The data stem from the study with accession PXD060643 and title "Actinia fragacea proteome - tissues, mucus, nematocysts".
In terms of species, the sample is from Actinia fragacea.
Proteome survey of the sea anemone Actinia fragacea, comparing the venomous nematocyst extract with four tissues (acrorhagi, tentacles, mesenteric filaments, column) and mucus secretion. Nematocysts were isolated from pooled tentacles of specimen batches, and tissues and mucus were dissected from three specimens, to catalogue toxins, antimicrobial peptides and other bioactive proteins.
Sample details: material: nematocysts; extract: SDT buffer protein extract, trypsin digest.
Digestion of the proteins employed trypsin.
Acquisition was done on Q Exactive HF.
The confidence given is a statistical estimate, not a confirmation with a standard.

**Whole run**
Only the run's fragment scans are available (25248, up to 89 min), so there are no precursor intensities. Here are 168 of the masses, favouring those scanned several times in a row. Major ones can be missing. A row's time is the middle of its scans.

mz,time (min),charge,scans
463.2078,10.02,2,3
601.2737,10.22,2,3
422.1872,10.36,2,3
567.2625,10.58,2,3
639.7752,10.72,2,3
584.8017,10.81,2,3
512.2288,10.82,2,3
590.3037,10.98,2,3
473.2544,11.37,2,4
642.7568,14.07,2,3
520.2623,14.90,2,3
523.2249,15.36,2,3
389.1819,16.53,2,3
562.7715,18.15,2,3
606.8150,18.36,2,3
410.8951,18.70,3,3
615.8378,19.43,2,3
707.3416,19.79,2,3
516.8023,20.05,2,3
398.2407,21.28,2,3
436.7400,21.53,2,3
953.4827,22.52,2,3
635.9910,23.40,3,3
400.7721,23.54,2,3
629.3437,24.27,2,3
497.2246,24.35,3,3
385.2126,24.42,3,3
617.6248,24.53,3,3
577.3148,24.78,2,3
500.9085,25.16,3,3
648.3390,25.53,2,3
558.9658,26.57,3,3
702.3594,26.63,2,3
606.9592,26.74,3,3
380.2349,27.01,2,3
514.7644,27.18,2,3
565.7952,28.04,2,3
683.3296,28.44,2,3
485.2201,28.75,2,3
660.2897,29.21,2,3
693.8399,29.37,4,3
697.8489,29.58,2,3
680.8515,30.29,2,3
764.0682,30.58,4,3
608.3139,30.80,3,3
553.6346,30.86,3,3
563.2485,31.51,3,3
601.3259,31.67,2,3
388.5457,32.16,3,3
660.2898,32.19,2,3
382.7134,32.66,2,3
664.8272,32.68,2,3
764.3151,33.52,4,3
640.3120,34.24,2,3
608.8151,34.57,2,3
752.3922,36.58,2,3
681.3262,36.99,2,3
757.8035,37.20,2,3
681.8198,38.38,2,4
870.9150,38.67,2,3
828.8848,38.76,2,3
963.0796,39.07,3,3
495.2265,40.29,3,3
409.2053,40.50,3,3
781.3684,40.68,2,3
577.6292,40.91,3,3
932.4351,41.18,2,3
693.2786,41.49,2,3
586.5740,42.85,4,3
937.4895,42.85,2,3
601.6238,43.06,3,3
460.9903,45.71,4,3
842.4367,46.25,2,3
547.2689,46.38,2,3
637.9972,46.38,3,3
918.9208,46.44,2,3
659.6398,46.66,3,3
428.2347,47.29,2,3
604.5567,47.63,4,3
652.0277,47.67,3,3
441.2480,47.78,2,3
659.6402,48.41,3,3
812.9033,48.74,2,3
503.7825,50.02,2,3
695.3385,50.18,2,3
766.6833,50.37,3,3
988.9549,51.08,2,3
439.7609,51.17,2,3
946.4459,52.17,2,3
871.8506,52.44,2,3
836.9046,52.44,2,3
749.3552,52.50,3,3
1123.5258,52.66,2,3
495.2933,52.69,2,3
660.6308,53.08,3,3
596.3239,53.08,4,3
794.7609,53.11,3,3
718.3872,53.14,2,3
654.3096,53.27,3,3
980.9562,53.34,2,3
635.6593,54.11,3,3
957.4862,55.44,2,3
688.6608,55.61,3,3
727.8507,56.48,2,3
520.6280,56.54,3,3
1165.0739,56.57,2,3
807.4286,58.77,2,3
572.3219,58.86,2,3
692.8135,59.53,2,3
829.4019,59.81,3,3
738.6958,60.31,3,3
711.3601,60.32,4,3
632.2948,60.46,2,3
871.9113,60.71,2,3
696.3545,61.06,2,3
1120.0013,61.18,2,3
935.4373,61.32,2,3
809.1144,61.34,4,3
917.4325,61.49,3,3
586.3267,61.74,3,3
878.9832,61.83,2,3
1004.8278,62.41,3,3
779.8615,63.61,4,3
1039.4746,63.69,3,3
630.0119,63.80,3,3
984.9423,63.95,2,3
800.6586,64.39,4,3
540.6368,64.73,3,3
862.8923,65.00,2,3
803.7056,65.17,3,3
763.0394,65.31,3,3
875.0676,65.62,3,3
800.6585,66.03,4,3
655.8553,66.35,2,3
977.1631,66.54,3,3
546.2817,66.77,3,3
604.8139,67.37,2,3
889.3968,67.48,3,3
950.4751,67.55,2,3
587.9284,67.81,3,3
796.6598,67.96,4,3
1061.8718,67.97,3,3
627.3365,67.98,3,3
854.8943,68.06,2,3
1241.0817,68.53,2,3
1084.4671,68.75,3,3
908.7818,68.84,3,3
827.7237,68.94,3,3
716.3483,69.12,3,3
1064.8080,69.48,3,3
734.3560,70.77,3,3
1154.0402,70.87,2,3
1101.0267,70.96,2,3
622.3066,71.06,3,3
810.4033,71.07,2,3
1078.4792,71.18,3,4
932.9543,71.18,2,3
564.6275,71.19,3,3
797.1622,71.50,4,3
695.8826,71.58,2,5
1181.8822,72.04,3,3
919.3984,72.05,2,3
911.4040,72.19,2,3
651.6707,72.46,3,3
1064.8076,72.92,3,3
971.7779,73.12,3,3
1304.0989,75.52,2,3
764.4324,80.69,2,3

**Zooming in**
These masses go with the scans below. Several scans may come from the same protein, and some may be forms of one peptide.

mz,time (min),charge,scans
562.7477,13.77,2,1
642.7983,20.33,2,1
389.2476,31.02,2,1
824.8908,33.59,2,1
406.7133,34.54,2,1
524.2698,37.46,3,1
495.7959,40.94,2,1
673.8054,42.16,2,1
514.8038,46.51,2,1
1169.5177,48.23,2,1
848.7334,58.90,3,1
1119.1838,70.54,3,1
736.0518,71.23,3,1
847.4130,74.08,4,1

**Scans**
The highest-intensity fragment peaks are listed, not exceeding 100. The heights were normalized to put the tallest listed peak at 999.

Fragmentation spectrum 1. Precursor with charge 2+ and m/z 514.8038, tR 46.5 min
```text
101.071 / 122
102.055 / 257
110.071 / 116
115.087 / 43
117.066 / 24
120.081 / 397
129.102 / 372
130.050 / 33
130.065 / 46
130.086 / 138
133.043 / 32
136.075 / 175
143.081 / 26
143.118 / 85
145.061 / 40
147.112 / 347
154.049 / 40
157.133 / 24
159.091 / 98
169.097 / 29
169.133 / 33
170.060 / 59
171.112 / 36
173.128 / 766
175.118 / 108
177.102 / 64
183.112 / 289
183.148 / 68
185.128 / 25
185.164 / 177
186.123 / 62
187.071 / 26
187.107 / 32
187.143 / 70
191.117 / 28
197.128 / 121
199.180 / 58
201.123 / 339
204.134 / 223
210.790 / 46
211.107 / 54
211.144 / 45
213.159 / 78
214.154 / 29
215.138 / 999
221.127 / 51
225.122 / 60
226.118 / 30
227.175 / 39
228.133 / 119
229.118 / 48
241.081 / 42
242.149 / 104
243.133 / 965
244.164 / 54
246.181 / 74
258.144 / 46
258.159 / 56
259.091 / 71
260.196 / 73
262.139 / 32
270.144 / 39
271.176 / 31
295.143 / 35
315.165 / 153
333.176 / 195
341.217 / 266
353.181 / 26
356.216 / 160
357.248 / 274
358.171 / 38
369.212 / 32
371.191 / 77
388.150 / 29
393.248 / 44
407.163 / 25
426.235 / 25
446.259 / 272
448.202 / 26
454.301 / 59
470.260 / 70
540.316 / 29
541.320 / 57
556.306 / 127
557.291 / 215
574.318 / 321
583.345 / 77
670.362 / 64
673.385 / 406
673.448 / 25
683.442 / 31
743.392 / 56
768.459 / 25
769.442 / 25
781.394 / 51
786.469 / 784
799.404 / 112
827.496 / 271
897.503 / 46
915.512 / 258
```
Identified fragments: 101.071 (Imm-Q); 102.055 (Imm-E); 129.102 (y1-H2O); 130.086 (y1-NH3); 147.112 (y1); 185.164 (internal LV-CO); 186.123 (y2-H2O); 187.071 (internal EG); 187.107 (y2-NH3); 204.134 (y2); 213.159 (internal LV); 214.154 (internal QL-CO); 215.138 (a2); 225.122 (b2-H2O); 228.133 (internal VQ); 242.149 (internal QL); 243.133 (b2); 315.165 (y3-H2O); 333.176 (y3); 341.217 (internal LVQ); 353.181 (internal QLE-H2O); 356.216 (b3); 371.191 (internal QLE); 446.259 (y4); 454.301 (internal LVQL); 470.260 (internal ELVQ); 556.306 (y5-H2O); 557.291 (y5-NH3); 574.318 (y5); 583.345 (b5); 673.385 (y6); 768.459 (y7-H2O); 769.442 (y7-NH3); 786.469 (y7); 897.503 (y8-H2O); 915.512 (y8)
Proposed peptides: {"LELVQLEGK": 0.99}

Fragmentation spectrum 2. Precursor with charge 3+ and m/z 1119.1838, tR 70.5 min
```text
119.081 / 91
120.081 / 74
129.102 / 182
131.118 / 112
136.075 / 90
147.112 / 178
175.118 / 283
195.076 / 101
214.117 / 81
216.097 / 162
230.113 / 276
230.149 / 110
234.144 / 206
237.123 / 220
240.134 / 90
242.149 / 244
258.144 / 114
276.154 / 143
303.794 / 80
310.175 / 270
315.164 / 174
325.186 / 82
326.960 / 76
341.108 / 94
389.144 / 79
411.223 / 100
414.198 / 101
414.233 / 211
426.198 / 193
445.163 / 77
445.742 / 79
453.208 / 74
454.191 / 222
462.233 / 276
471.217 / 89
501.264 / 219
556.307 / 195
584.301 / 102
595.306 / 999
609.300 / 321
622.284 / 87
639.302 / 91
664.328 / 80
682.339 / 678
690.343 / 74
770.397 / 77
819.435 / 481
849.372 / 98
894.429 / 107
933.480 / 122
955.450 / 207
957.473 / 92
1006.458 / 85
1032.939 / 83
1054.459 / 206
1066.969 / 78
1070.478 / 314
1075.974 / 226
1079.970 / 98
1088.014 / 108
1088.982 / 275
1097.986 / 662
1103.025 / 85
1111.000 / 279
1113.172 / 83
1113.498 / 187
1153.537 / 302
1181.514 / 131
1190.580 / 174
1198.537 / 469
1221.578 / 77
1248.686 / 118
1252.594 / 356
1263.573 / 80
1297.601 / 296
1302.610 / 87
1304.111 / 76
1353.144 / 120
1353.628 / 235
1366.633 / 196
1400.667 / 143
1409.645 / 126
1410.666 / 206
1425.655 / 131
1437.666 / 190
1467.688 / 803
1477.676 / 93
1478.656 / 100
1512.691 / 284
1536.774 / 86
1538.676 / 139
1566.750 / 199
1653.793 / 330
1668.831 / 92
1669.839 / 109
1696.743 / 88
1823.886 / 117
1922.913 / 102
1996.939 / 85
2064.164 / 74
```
Identified fragments: none made
Proposed peptides: none found

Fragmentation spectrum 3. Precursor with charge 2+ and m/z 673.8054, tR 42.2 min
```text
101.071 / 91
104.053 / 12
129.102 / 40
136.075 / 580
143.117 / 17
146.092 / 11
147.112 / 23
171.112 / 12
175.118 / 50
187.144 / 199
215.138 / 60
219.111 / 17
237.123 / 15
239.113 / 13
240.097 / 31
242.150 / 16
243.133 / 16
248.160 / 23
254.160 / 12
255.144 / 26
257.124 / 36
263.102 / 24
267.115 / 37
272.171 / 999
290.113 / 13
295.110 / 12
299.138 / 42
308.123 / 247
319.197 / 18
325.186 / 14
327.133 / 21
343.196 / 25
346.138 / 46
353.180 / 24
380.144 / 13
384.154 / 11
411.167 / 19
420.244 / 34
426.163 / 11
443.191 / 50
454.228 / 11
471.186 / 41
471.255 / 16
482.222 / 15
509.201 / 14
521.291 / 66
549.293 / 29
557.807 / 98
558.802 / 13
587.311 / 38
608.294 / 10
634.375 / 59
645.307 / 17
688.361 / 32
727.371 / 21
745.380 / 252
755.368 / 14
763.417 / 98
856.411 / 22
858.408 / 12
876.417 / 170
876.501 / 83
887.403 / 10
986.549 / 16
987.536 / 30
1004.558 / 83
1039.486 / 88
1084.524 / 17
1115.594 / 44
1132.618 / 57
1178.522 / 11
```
Identified fragments: none made
Proposed peptides: no confident match
A peptide near this m/z would explain some peaks: TLQQLELTTATK/2 at m/z 673.88, with 147.112 (y1); 215.138 (b2); 248.160 (y2); 319.197 (y3); 343.196 (b3); 420.244 (y4); 471.255 (b4); 521.291 (y5); 634.375 (y6); 763.417 (y7); 876.501 (y8); 1004.558 (y9); 1132.618 (y10)

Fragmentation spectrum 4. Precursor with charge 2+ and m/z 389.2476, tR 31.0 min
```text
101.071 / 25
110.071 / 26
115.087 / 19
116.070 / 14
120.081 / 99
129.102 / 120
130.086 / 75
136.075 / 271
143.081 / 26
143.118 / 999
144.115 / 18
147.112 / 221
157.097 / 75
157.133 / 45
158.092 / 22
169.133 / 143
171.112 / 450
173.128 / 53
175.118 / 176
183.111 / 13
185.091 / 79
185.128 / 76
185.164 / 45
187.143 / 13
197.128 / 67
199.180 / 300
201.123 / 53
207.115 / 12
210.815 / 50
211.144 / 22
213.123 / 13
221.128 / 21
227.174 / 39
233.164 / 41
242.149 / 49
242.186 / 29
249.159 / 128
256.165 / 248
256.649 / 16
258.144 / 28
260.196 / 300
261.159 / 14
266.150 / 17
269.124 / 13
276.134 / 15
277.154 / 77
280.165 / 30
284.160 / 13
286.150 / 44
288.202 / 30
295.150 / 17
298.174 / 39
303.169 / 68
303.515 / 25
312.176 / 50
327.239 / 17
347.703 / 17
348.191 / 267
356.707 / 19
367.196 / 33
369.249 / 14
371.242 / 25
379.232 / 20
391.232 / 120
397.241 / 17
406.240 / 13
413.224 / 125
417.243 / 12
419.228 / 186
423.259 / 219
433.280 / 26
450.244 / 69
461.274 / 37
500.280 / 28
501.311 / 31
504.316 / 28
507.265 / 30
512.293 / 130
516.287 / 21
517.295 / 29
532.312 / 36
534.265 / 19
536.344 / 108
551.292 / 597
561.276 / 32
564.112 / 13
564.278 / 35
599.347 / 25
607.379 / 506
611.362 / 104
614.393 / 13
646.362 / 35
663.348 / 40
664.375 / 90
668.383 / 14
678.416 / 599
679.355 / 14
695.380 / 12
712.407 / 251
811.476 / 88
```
Identified fragments: 115.087 (internal AA-CO); 129.102 (y1-H2O); 130.086 (y1-NH3); 136.075 (Imm-Y); 143.081 (internal AA); 143.118 (a2); 147.112 (y1); 157.133 (internal AL-CO); 171.112 (b2); 185.128 (internal AL); 242.149 (b3); 242.186 (y2-H2O); 249.159 (internal LY-CO); 256.165 (internal AAL); 260.196 (y2); 277.154 (internal LY); 348.191 (internal ALY); 419.228 (internal AALY); 423.259 (y3); 461.274 (internal ALYI); 500.280 (b5-H2O); 536.344 (y4); 607.379 (y5); 678.416 (y6)
Proposed peptides: {"VAALYIK": 0.99}
Probable co-eluting peptide: GLSPVTVVTHR/3 at m/z 389.23, with 175.118 (y1); 258.144 (b3); 312.176 (y2); 413.224 (y3); 512.293 (y4); 611.362 (y5); 712.407 (y6); 811.476 (y7)

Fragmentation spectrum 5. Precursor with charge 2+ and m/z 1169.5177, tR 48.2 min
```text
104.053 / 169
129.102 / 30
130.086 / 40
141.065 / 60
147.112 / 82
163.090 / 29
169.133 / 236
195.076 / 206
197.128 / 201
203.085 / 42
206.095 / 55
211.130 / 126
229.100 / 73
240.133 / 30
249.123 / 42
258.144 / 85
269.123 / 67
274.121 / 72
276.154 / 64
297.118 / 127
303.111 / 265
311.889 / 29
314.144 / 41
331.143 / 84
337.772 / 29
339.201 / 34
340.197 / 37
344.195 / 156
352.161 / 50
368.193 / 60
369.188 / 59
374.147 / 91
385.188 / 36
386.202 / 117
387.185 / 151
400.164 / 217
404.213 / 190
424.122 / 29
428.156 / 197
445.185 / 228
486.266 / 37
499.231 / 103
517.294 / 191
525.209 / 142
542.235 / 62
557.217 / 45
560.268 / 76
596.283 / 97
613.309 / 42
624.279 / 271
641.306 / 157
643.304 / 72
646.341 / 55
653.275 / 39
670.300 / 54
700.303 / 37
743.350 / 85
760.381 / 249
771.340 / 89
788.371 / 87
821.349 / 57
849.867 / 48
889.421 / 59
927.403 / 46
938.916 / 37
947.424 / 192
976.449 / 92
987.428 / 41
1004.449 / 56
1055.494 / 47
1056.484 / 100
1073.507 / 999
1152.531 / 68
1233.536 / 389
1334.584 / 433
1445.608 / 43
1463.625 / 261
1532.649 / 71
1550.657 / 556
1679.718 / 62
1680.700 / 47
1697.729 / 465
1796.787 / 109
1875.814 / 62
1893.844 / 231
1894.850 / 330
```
Identified fragments: 104.053 (Imm-M); 129.102 (y1-H2O); 130.086 (y1-NH3); 147.112 (y1); 169.133 (internal PV-CO); 197.128 (internal PV); 203.085 (internal AM); 258.144 (y2-H2O); 269.123 (internal GNP); 274.121 (b3); 276.154 (y2); 303.111 (internal MGN); 331.143 (b4); 344.195 (internal PVF); 368.193 (internal GNPV); 374.147 (internal AMGN); 386.202 (y3-H2O); 387.185 (y3-NH3); 400.164 (internal MGNP); 404.213 (y3); 428.156 (b5-NH3); 445.185 (b5); 517.294 (y4); 525.209 (b6-NH3); 542.235 (b6); 557.217 (internal PSENE); 560.268 (internal PVFSE); 613.309 (a7); 624.279 (b7-NH3); 641.306 (b7); 646.341 (y5); 670.300 (internal PSENEI); 743.350 (y6-NH3); 760.381 (y6); 771.340 (b8-NH3); 788.371 (b8); 889.421 (y7); 938.916 (y16-NH3 2+); 947.424 (y16 2+); 976.449 (y8); 987.428 (b10-NH3); 1004.449 (b10); 1055.494 (y9-H2O); 1056.484 (y9-NH3); 1073.507 (y9); 1233.536 (y10); 1334.584 (y11); 1445.608 (y12-H2O); 1463.625 (y12); 1532.649 (y13-H2O); 1550.657 (y13); 1679.718 (y14-H2O); 1680.700 (y14-NH3); 1697.729 (y14); 1796.787 (y15); 1893.844 (y16); 1894.850 (y16 isotope)
Proposed peptides: {"AAMGNPVFSETC[Carbamidomethyl]PSENEIQEK": 0.99}

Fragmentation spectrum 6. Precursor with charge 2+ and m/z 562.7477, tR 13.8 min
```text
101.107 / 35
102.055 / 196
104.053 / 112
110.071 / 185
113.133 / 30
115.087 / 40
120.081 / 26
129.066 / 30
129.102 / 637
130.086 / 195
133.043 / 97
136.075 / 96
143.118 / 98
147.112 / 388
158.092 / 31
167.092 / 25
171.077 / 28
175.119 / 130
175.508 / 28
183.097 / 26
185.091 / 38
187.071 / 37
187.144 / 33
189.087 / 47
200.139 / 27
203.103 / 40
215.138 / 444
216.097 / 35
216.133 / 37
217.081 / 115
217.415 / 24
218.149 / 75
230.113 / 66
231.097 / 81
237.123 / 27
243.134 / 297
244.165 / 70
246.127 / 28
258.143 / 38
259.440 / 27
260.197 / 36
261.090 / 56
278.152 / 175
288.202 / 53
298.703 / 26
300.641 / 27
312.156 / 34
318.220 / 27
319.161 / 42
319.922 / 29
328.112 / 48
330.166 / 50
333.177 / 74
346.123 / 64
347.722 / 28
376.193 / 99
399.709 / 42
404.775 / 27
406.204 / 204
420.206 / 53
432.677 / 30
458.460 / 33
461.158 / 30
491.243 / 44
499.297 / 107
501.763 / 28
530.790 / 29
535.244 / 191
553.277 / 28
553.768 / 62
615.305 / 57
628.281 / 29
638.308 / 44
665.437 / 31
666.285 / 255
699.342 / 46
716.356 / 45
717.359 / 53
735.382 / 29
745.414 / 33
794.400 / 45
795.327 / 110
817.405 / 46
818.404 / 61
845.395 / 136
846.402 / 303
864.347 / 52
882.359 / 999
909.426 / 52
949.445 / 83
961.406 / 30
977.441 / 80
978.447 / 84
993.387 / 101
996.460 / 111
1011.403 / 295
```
Identified fragments: 102.055 (Imm-E); 104.053 (Imm-M); 158.092 (y1-NH3); 175.119 (y1); 215.138 (a2); 243.134 (b2); 312.156 (b3-H2O); 328.112 (internal ESE-H2O); 330.166 (b3); 346.123 (internal ESE); 406.204 (y4); 432.677 (y8-H2O 2+); 535.244 (y5); 666.285 (y6); 795.327 (y7); 864.347 (y8-H2O); 882.359 (y8); 993.387 (y9-H2O); 1011.403 (y9)
Proposed peptides: {"IESEMEGSSR": 0.99}

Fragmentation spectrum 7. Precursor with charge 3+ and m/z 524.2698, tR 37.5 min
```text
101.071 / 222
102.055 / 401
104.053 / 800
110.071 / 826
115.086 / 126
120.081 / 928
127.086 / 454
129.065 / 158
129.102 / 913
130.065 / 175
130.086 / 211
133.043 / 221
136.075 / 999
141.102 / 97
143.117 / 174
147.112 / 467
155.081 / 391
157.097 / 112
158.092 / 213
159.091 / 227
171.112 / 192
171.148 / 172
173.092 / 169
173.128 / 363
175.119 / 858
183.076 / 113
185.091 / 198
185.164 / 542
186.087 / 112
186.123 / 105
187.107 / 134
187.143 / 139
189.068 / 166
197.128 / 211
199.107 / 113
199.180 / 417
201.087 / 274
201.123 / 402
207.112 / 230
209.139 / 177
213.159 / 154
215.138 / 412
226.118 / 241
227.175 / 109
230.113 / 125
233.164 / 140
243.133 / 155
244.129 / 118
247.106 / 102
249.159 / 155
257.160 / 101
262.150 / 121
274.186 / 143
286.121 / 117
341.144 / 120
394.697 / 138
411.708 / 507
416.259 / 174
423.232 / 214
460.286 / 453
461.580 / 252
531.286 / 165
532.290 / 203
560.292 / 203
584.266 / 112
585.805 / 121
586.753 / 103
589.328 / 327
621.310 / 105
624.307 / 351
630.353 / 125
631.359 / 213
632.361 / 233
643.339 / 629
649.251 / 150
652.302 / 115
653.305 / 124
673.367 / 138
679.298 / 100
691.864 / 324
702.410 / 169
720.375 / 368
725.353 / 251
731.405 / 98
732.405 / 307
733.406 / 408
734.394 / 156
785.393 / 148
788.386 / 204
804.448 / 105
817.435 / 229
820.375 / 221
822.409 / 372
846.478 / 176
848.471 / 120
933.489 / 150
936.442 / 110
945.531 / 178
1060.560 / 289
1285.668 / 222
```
Identified fragments: 101.071 (Imm-Q); 102.055 (Imm-E); 104.053 (Imm-M); 158.092 (y1-NH3); 175.119 (y1); 189.068 (b2); 257.160 (y2-NH3); 274.186 (y2); 286.121 (b3); 341.144 (internal PQD); 460.286 (y4); 461.580 (y12 3+); 584.266 (internal PQDKD); 585.805 (y10-H2O 2+); 589.328 (y5); 643.339 (y11 2+); 691.864 (y12 2+); 702.410 (y6); 720.375 (y13 2+); 817.435 (y7); 945.531 (y8); 1060.560 (y9); 1285.668 (y11)
Proposed peptides: {"MGPPQDKDLESVVR": 0.99}

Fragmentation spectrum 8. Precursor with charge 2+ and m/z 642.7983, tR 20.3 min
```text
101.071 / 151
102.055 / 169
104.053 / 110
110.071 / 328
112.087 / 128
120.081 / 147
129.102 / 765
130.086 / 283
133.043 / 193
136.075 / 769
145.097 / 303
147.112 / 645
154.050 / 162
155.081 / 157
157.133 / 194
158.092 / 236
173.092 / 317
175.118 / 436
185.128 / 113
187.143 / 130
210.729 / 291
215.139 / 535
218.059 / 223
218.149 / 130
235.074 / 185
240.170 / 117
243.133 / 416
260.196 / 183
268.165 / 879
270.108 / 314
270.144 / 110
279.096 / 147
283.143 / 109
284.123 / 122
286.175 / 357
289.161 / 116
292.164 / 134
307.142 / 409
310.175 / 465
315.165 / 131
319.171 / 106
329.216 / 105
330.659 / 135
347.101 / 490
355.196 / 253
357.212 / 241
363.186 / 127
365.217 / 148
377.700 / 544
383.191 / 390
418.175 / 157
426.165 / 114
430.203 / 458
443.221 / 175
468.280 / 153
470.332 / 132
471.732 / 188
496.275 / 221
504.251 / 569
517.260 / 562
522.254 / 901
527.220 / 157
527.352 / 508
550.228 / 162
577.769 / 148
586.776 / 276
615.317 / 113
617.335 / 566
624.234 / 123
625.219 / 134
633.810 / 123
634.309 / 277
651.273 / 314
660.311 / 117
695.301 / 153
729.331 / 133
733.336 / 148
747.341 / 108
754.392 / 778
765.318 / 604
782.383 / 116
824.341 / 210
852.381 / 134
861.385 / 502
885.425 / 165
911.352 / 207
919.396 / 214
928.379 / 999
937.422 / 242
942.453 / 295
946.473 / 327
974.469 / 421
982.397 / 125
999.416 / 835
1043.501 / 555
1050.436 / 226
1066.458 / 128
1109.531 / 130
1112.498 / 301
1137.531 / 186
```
Identified fragments: 102.055 (Imm-E); 129.102 (y1-H2O); 130.086 (y1-NH3); 133.043 (Imm-C(cam)); 136.075 (Imm-Y); 145.097 (a2); 147.112 (y1); 155.081 (b2-H2O); 173.092 (b2); 268.165 (b3-H2O); 286.175 (b3); 307.142 (y2); 329.216 (a4); 357.212 (b4); 418.175 (y3-H2O); 550.228 (y4); 651.273 (y5); 765.318 (y6); 911.352 (y7-NH3); 928.379 (y7); 982.397 (y8-NH3); 999.416 (y8); 1112.498 (y9)
Proposed peptides: {"ATLAYNTNEC[Carbamidomethyl]K": 0.99}
Probable co-eluting peptide: RMETAASNLYK/2 at m/z 642.32, with 310.175 (y2); 660.311 (b6); 747.341 (b7); 861.385 (b8); 974.469 (b9); 1137.531 (b10)

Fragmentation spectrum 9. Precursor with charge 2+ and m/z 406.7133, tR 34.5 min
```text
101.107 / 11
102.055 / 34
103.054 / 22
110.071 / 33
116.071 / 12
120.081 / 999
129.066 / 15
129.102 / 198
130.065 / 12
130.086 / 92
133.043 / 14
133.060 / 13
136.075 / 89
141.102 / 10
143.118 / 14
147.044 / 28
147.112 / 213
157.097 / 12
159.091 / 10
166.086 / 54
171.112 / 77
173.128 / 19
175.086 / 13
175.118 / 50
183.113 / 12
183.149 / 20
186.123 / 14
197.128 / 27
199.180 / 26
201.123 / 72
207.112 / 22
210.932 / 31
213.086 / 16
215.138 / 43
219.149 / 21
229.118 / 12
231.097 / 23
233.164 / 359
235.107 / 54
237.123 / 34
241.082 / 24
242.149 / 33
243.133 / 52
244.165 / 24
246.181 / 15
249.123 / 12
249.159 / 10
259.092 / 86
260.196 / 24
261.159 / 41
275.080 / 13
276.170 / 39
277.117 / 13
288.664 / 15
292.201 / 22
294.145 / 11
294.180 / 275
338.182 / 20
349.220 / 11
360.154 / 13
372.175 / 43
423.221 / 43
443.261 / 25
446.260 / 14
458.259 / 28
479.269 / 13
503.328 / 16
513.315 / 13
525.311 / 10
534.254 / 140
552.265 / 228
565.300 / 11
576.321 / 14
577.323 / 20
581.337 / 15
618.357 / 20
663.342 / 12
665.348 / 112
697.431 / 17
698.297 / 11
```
Identified fragments: none made
Proposed peptides: no peptide assigned

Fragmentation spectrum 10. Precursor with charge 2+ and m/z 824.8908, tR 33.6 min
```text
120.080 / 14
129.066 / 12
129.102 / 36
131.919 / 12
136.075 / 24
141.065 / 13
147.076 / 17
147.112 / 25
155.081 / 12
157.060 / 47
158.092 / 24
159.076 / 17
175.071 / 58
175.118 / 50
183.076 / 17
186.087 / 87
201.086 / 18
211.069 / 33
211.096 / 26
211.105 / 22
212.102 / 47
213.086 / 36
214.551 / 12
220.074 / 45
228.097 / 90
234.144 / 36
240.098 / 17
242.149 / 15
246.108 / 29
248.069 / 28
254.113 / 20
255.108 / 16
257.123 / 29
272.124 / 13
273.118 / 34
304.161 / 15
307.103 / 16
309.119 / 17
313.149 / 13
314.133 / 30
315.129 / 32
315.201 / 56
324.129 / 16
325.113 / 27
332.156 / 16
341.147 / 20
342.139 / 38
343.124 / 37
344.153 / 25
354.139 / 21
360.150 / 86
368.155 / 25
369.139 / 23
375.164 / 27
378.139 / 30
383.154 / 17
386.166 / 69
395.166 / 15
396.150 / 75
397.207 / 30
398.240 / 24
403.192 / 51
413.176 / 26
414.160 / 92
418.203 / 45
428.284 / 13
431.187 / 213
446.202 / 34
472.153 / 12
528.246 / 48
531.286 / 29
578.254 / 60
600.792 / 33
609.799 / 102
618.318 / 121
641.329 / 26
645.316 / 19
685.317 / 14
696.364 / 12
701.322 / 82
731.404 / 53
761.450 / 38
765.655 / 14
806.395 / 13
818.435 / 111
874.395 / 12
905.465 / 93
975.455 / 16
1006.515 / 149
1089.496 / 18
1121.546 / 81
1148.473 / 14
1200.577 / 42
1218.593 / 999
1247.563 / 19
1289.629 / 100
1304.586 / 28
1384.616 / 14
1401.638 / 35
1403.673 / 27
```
Identified fragments: 141.065 (internal SA-H2O); 147.076 (a2); 157.060 (b2-H2O); 158.092 (y1-NH3); 159.076 (internal SA); 175.071 (b2); 175.118 (y1); 186.087 (internal AN); 213.086 (internal PD); 228.097 (b3-H2O); 246.108 (b3); 255.108 (internal SAN-H2O); 257.123 (internal ANA); 273.118 (internal SAN); 304.161 (y2); 314.133 (internal PDT); 332.156 (a4); 342.139 (b4-H2O); 343.124 (b4-NH3); 344.153 (internal SANA); 360.150 (b4); 403.192 (a5); 413.176 (b5-H2O); 414.160 (b5-NH3); 418.203 (y3); 431.187 (b5); 531.286 (y4); 600.792 (y11-H2O 2+); 609.799 (y11 2+); 618.318 (y5); 645.316 (y12 2+); 731.404 (y6); 818.435 (y7); 905.465 (y8); 1006.515 (y9); 1121.546 (y10); 1200.577 (y11-H2O); 1218.593 (y11); 1289.629 (y12); 1403.673 (y13)
Proposed peptides: {"SSANAPDTSSLSLNER": 0.99}

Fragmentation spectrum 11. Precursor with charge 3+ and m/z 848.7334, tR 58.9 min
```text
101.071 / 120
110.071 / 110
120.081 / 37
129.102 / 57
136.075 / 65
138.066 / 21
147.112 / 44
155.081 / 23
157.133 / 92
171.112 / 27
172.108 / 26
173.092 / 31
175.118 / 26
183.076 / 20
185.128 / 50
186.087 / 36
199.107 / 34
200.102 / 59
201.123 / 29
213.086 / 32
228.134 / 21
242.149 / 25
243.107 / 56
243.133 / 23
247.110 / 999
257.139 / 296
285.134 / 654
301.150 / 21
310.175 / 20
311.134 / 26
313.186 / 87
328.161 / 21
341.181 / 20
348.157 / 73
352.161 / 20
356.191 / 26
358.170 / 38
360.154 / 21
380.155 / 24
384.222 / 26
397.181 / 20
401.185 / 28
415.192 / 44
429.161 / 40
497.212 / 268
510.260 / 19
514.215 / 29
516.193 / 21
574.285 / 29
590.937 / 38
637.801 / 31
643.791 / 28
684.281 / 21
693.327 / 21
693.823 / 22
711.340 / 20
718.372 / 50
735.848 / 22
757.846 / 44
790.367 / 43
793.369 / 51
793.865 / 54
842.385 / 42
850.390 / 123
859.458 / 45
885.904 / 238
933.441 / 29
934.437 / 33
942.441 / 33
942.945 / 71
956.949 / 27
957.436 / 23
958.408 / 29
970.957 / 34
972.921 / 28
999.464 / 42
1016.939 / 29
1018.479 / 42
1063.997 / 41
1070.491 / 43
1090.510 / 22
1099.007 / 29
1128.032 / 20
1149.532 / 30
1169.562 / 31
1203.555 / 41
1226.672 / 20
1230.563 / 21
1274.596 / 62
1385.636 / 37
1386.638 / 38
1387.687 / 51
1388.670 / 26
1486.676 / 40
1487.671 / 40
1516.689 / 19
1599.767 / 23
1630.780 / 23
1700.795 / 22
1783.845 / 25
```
Identified fragments: 101.071 (Imm-Q); 110.071 (Imm-H); 120.081 (Imm-F); 155.081 (internal AT-H2O); 157.133 (internal AL-CO); 171.112 (internal LG); 172.108 (internal QA-CO); 173.092 (internal AT); 185.128 (internal AL); 186.087 (internal AN); 199.107 (internal TP); 200.102 (internal QA); 213.086 (internal PD); 228.134 (internal LGG); 242.149 (internal ALG); 243.107 (internal GGQ); 243.133 (internal LE); 247.110 (y2); 257.139 (a2); 285.134 (b2); 301.150 (internal QAT); 348.157 (y3); 352.161 (internal HDV); 356.191 (internal NALG); 358.170 (internal GQAT); 360.154 (internal FPD); 401.185 (y4-H2O); 497.212 (b4); 643.791 (b11 2+); 693.327 (b12 2+); 693.823 (b12 2+ isotope); 757.846 (b13 2+); 793.369 (b14 2+); 793.865 (b14 2+ isotope); 850.390 (b15 2+); 885.904 (b16 2+); 933.441 (b8); 934.437 (b8 isotope); 942.441 (b17 2+); 942.945 (b17 2+ isotope); 970.957 (b18 2+); 999.464 (b19 2+); 1090.510 (b21-NH3 2+); 1099.007 (b21 2+); 1149.532 (b22 2+); 1385.636 (b12); 1386.638 (b12 isotope)
Proposed peptides: {"HFPDPPLETHDVEANALGGQATPM": 0.99}

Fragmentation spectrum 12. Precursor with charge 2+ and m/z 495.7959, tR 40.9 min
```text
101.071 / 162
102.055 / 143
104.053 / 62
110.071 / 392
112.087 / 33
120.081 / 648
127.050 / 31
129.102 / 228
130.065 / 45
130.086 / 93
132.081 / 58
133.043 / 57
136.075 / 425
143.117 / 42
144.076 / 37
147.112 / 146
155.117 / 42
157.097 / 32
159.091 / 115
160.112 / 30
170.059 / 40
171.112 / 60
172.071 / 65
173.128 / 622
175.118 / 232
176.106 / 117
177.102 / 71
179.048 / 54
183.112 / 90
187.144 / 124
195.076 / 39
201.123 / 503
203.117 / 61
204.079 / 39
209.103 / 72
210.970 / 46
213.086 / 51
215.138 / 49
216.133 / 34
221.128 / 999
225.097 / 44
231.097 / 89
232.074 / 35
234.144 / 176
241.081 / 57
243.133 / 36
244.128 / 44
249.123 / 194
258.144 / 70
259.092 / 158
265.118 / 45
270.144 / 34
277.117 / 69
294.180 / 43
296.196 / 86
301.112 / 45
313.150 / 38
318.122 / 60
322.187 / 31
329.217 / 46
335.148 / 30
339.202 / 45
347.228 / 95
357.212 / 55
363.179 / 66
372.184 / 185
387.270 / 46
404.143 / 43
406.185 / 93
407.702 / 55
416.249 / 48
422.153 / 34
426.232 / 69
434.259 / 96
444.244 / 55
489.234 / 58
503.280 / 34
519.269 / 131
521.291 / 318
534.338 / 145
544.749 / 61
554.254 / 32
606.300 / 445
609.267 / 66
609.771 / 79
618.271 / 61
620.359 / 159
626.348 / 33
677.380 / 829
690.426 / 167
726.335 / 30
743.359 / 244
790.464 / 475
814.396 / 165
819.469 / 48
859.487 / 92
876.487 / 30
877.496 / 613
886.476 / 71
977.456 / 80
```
Identified fragments: 129.102 (y1-H2O); 130.086 (y1-NH3); 147.112 (y1); 173.128 (a2); 183.112 (b2-H2O); 201.123 (b2); 216.133 (y2-H2O); 234.144 (y2); 244.128 (internal GVS); 258.144 (internal SLG); 296.196 (b3-H2O); 329.217 (y3-H2O); 347.228 (y3); 357.212 (internal SLGV); 416.249 (y4-H2O); 434.259 (y4); 503.280 (y5-H2O); 521.291 (y5); 620.359 (y6); 626.348 (b7-H2O); 677.380 (y7); 790.464 (y8); 859.487 (y9-H2O); 877.496 (y9)
Proposed peptides: {"ISLGVSSLSK": 0.99}

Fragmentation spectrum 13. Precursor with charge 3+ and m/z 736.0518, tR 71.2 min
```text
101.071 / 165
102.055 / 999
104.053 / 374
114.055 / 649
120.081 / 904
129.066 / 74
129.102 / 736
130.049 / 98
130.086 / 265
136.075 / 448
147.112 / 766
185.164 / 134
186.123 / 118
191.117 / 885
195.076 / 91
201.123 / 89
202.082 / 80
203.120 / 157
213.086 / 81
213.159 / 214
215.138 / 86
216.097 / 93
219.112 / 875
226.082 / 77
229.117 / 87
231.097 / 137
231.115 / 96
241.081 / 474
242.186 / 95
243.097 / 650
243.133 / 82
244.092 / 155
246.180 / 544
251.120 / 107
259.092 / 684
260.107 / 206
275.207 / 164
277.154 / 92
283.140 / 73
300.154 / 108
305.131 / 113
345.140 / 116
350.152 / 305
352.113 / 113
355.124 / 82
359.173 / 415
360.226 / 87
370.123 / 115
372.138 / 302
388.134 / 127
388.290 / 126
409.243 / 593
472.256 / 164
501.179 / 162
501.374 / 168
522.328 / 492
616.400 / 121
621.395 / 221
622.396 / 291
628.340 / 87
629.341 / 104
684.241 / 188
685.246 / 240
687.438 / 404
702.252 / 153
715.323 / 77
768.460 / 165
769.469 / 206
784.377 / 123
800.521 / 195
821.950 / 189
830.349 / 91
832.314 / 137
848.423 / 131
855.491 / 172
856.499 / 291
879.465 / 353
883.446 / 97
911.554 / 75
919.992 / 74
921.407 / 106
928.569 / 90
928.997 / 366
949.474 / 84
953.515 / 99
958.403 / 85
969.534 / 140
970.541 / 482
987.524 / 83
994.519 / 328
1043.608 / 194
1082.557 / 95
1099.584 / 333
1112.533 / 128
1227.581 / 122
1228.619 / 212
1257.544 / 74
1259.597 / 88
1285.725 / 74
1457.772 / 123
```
Identified fragments: none made
Proposed peptides: no confident match

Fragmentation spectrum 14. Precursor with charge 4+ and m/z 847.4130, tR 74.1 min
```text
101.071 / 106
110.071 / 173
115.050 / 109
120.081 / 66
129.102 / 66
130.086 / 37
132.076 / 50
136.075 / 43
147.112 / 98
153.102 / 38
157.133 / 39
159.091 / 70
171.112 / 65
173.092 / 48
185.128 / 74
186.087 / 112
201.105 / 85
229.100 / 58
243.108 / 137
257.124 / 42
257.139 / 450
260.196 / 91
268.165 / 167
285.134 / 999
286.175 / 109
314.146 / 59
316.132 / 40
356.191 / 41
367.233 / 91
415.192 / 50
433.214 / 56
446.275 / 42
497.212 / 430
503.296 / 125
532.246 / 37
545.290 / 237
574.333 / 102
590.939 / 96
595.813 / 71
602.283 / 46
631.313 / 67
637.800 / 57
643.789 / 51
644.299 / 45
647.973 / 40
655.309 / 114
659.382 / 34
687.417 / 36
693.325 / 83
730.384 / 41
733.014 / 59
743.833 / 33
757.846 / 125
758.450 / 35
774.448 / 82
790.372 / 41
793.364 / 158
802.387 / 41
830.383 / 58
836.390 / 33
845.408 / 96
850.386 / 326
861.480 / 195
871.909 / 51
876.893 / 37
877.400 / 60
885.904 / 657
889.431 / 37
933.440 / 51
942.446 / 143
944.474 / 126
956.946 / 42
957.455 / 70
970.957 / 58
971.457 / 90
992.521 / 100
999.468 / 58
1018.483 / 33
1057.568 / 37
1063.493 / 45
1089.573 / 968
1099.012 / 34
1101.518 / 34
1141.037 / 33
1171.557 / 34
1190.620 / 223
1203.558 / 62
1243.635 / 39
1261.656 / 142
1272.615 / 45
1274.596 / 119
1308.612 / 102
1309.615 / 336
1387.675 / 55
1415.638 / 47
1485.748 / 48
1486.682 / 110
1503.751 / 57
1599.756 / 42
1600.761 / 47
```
Compared with scan 11, the neutral mass is about 842.44 Da heavier. Recurring here: that scan's b13 2+, b14 2+, b15 2+, b16 2+, b17 2+, b18 2+, b19 2+ and b21 2+. Shifted by that mass: that scan's y2 to 1089.573 (y10 here), y3 to 1190.620 (y11 here).
Identified fragments: 101.071 (Imm-Q); 110.071 (Imm-H); 115.050 (internal GG); 120.081 (Imm-F); 129.102 (y1-H2O); 130.086 (y1-NH3); 147.112 (y1); 157.133 (internal AL-CO); 159.091 (Imm-W); 171.112 (internal LG); 173.092 (internal AT); 185.128 (internal AL); 186.087 (internal AN); 201.105 (internal PM-CO); 229.100 (internal PM); 243.108 (internal GGQ); 257.124 (internal ANA); 257.139 (a2); 260.196 (y2); 285.134 (b2); 314.146 (internal GGQA); 316.132 (internal PMS); 356.191 (internal NALG); 446.275 (y3); 497.212 (b4); 503.296 (y4); 545.290 (y10 2+); 574.333 (y5); 590.939 (b16 3+); 595.813 (y11 2+); 643.789 (b11 2+); 687.417 (y6); 693.325 (b12 2+); 733.014 (b21 3+); 757.846 (b13 2+); 774.448 (y7); 793.364 (b14 2+); 850.386 (b15 2+); 861.480 (y8); 876.893 (b16-H2O 2+); 877.400 (b16-NH3 2+); 885.904 (b16 2+); 933.440 (b8); 942.446 (b17 2+); 970.957 (b18 2+); 971.457 (b18 2+ isotope); 992.521 (y9); 999.468 (b19 2+); 1063.493 (b20 2+); 1089.573 (y10); 1099.012 (b21 2+); 1171.557 (b10); 1190.620 (y11); 1243.635 (y12-H2O); 1261.656 (y12); 1485.748 (y15-H2O); 1503.751 (y15)
Proposed peptides: {"HFPDPPLETHDVEANALGGQATPMSSLAGWIK": 0.90}

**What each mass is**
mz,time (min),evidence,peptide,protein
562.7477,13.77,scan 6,IESEMEGSSR,Heterogeneous nuclear ribonucleoprotein H3-like isoform X2 (A0A6P8IT26)
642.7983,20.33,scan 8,ATLAYNTNEC[Carbamidomethyl]K,Glyoxalase domain-containing protein 4-like (A0A6P8HPE6)
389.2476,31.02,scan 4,VAALYIK,"Glutathione S-transferase DHAR1, mitochondrial-like (A0A6P8HYC5)"
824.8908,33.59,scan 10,SSANAPDTSSLSLNER,Uncharacterized protein LOC116306015 (A0A6P8J189)
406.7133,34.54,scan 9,not assigned,-
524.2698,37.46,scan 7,MGPPQDKDLESVVR,Heterogeneous nuclear ribonucleoprotein H3-like isoform X2 (A0A6P8IT26)
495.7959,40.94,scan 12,ISLGVSSLSK,Glyoxalase domain-containing protein 4-like (A0A6P8HPE6)
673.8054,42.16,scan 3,not assigned,-
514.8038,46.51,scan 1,LELVQLEGK,Glyoxalase domain-containing protein 4-like (A0A6P8HPE6)
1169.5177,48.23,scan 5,AAMGNPVFSETC[Carbamidomethyl]PSENEIQEK,"Glutathione S-transferase DHAR1, mitochondrial-like (A0A6P8HYC5)"
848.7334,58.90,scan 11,HFPDPPLETHDVEANALGGQATPM,"Glutathione S-transferase DHAR1, mitochondrial-like (A0A6P8HYC5)"
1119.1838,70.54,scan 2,not assigned,-
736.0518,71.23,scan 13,not assigned,-
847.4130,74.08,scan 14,HFPDPPLETHDVEANALGGQATPMSSLAGWIK,"Glutathione S-transferase DHAR1, mitochondrial-like (A0A6P8HYC5)"

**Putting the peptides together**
- Scans 1, 8 and 12: 3 peptides of Glyoxalase domain-containing protein 4-like (LOC116293620, A0A6P8HPE6, Actinia tenebrosa). These scans cover residues 140-149 and 170-189 of its 293 residues.
- Scans 4, 5, 11 and 14: 4 peptides of Glutathione S-transferase DHAR1, mitochondrial-like (LOC116296503, A0A6P8HYC5, Actinia tenebrosa). These scans cover residues 89-120, 174-180 and 210-230 of its 236 residues.
- Scans 6 and 7: 2 peptides of Heterogeneous nuclear ribonucleoprotein H3-like isoform X2 (LOC116303941, A0A6P8IT26, Actinia tenebrosa). These scans cover residues 7-16 and 107-120 of its 598 residues.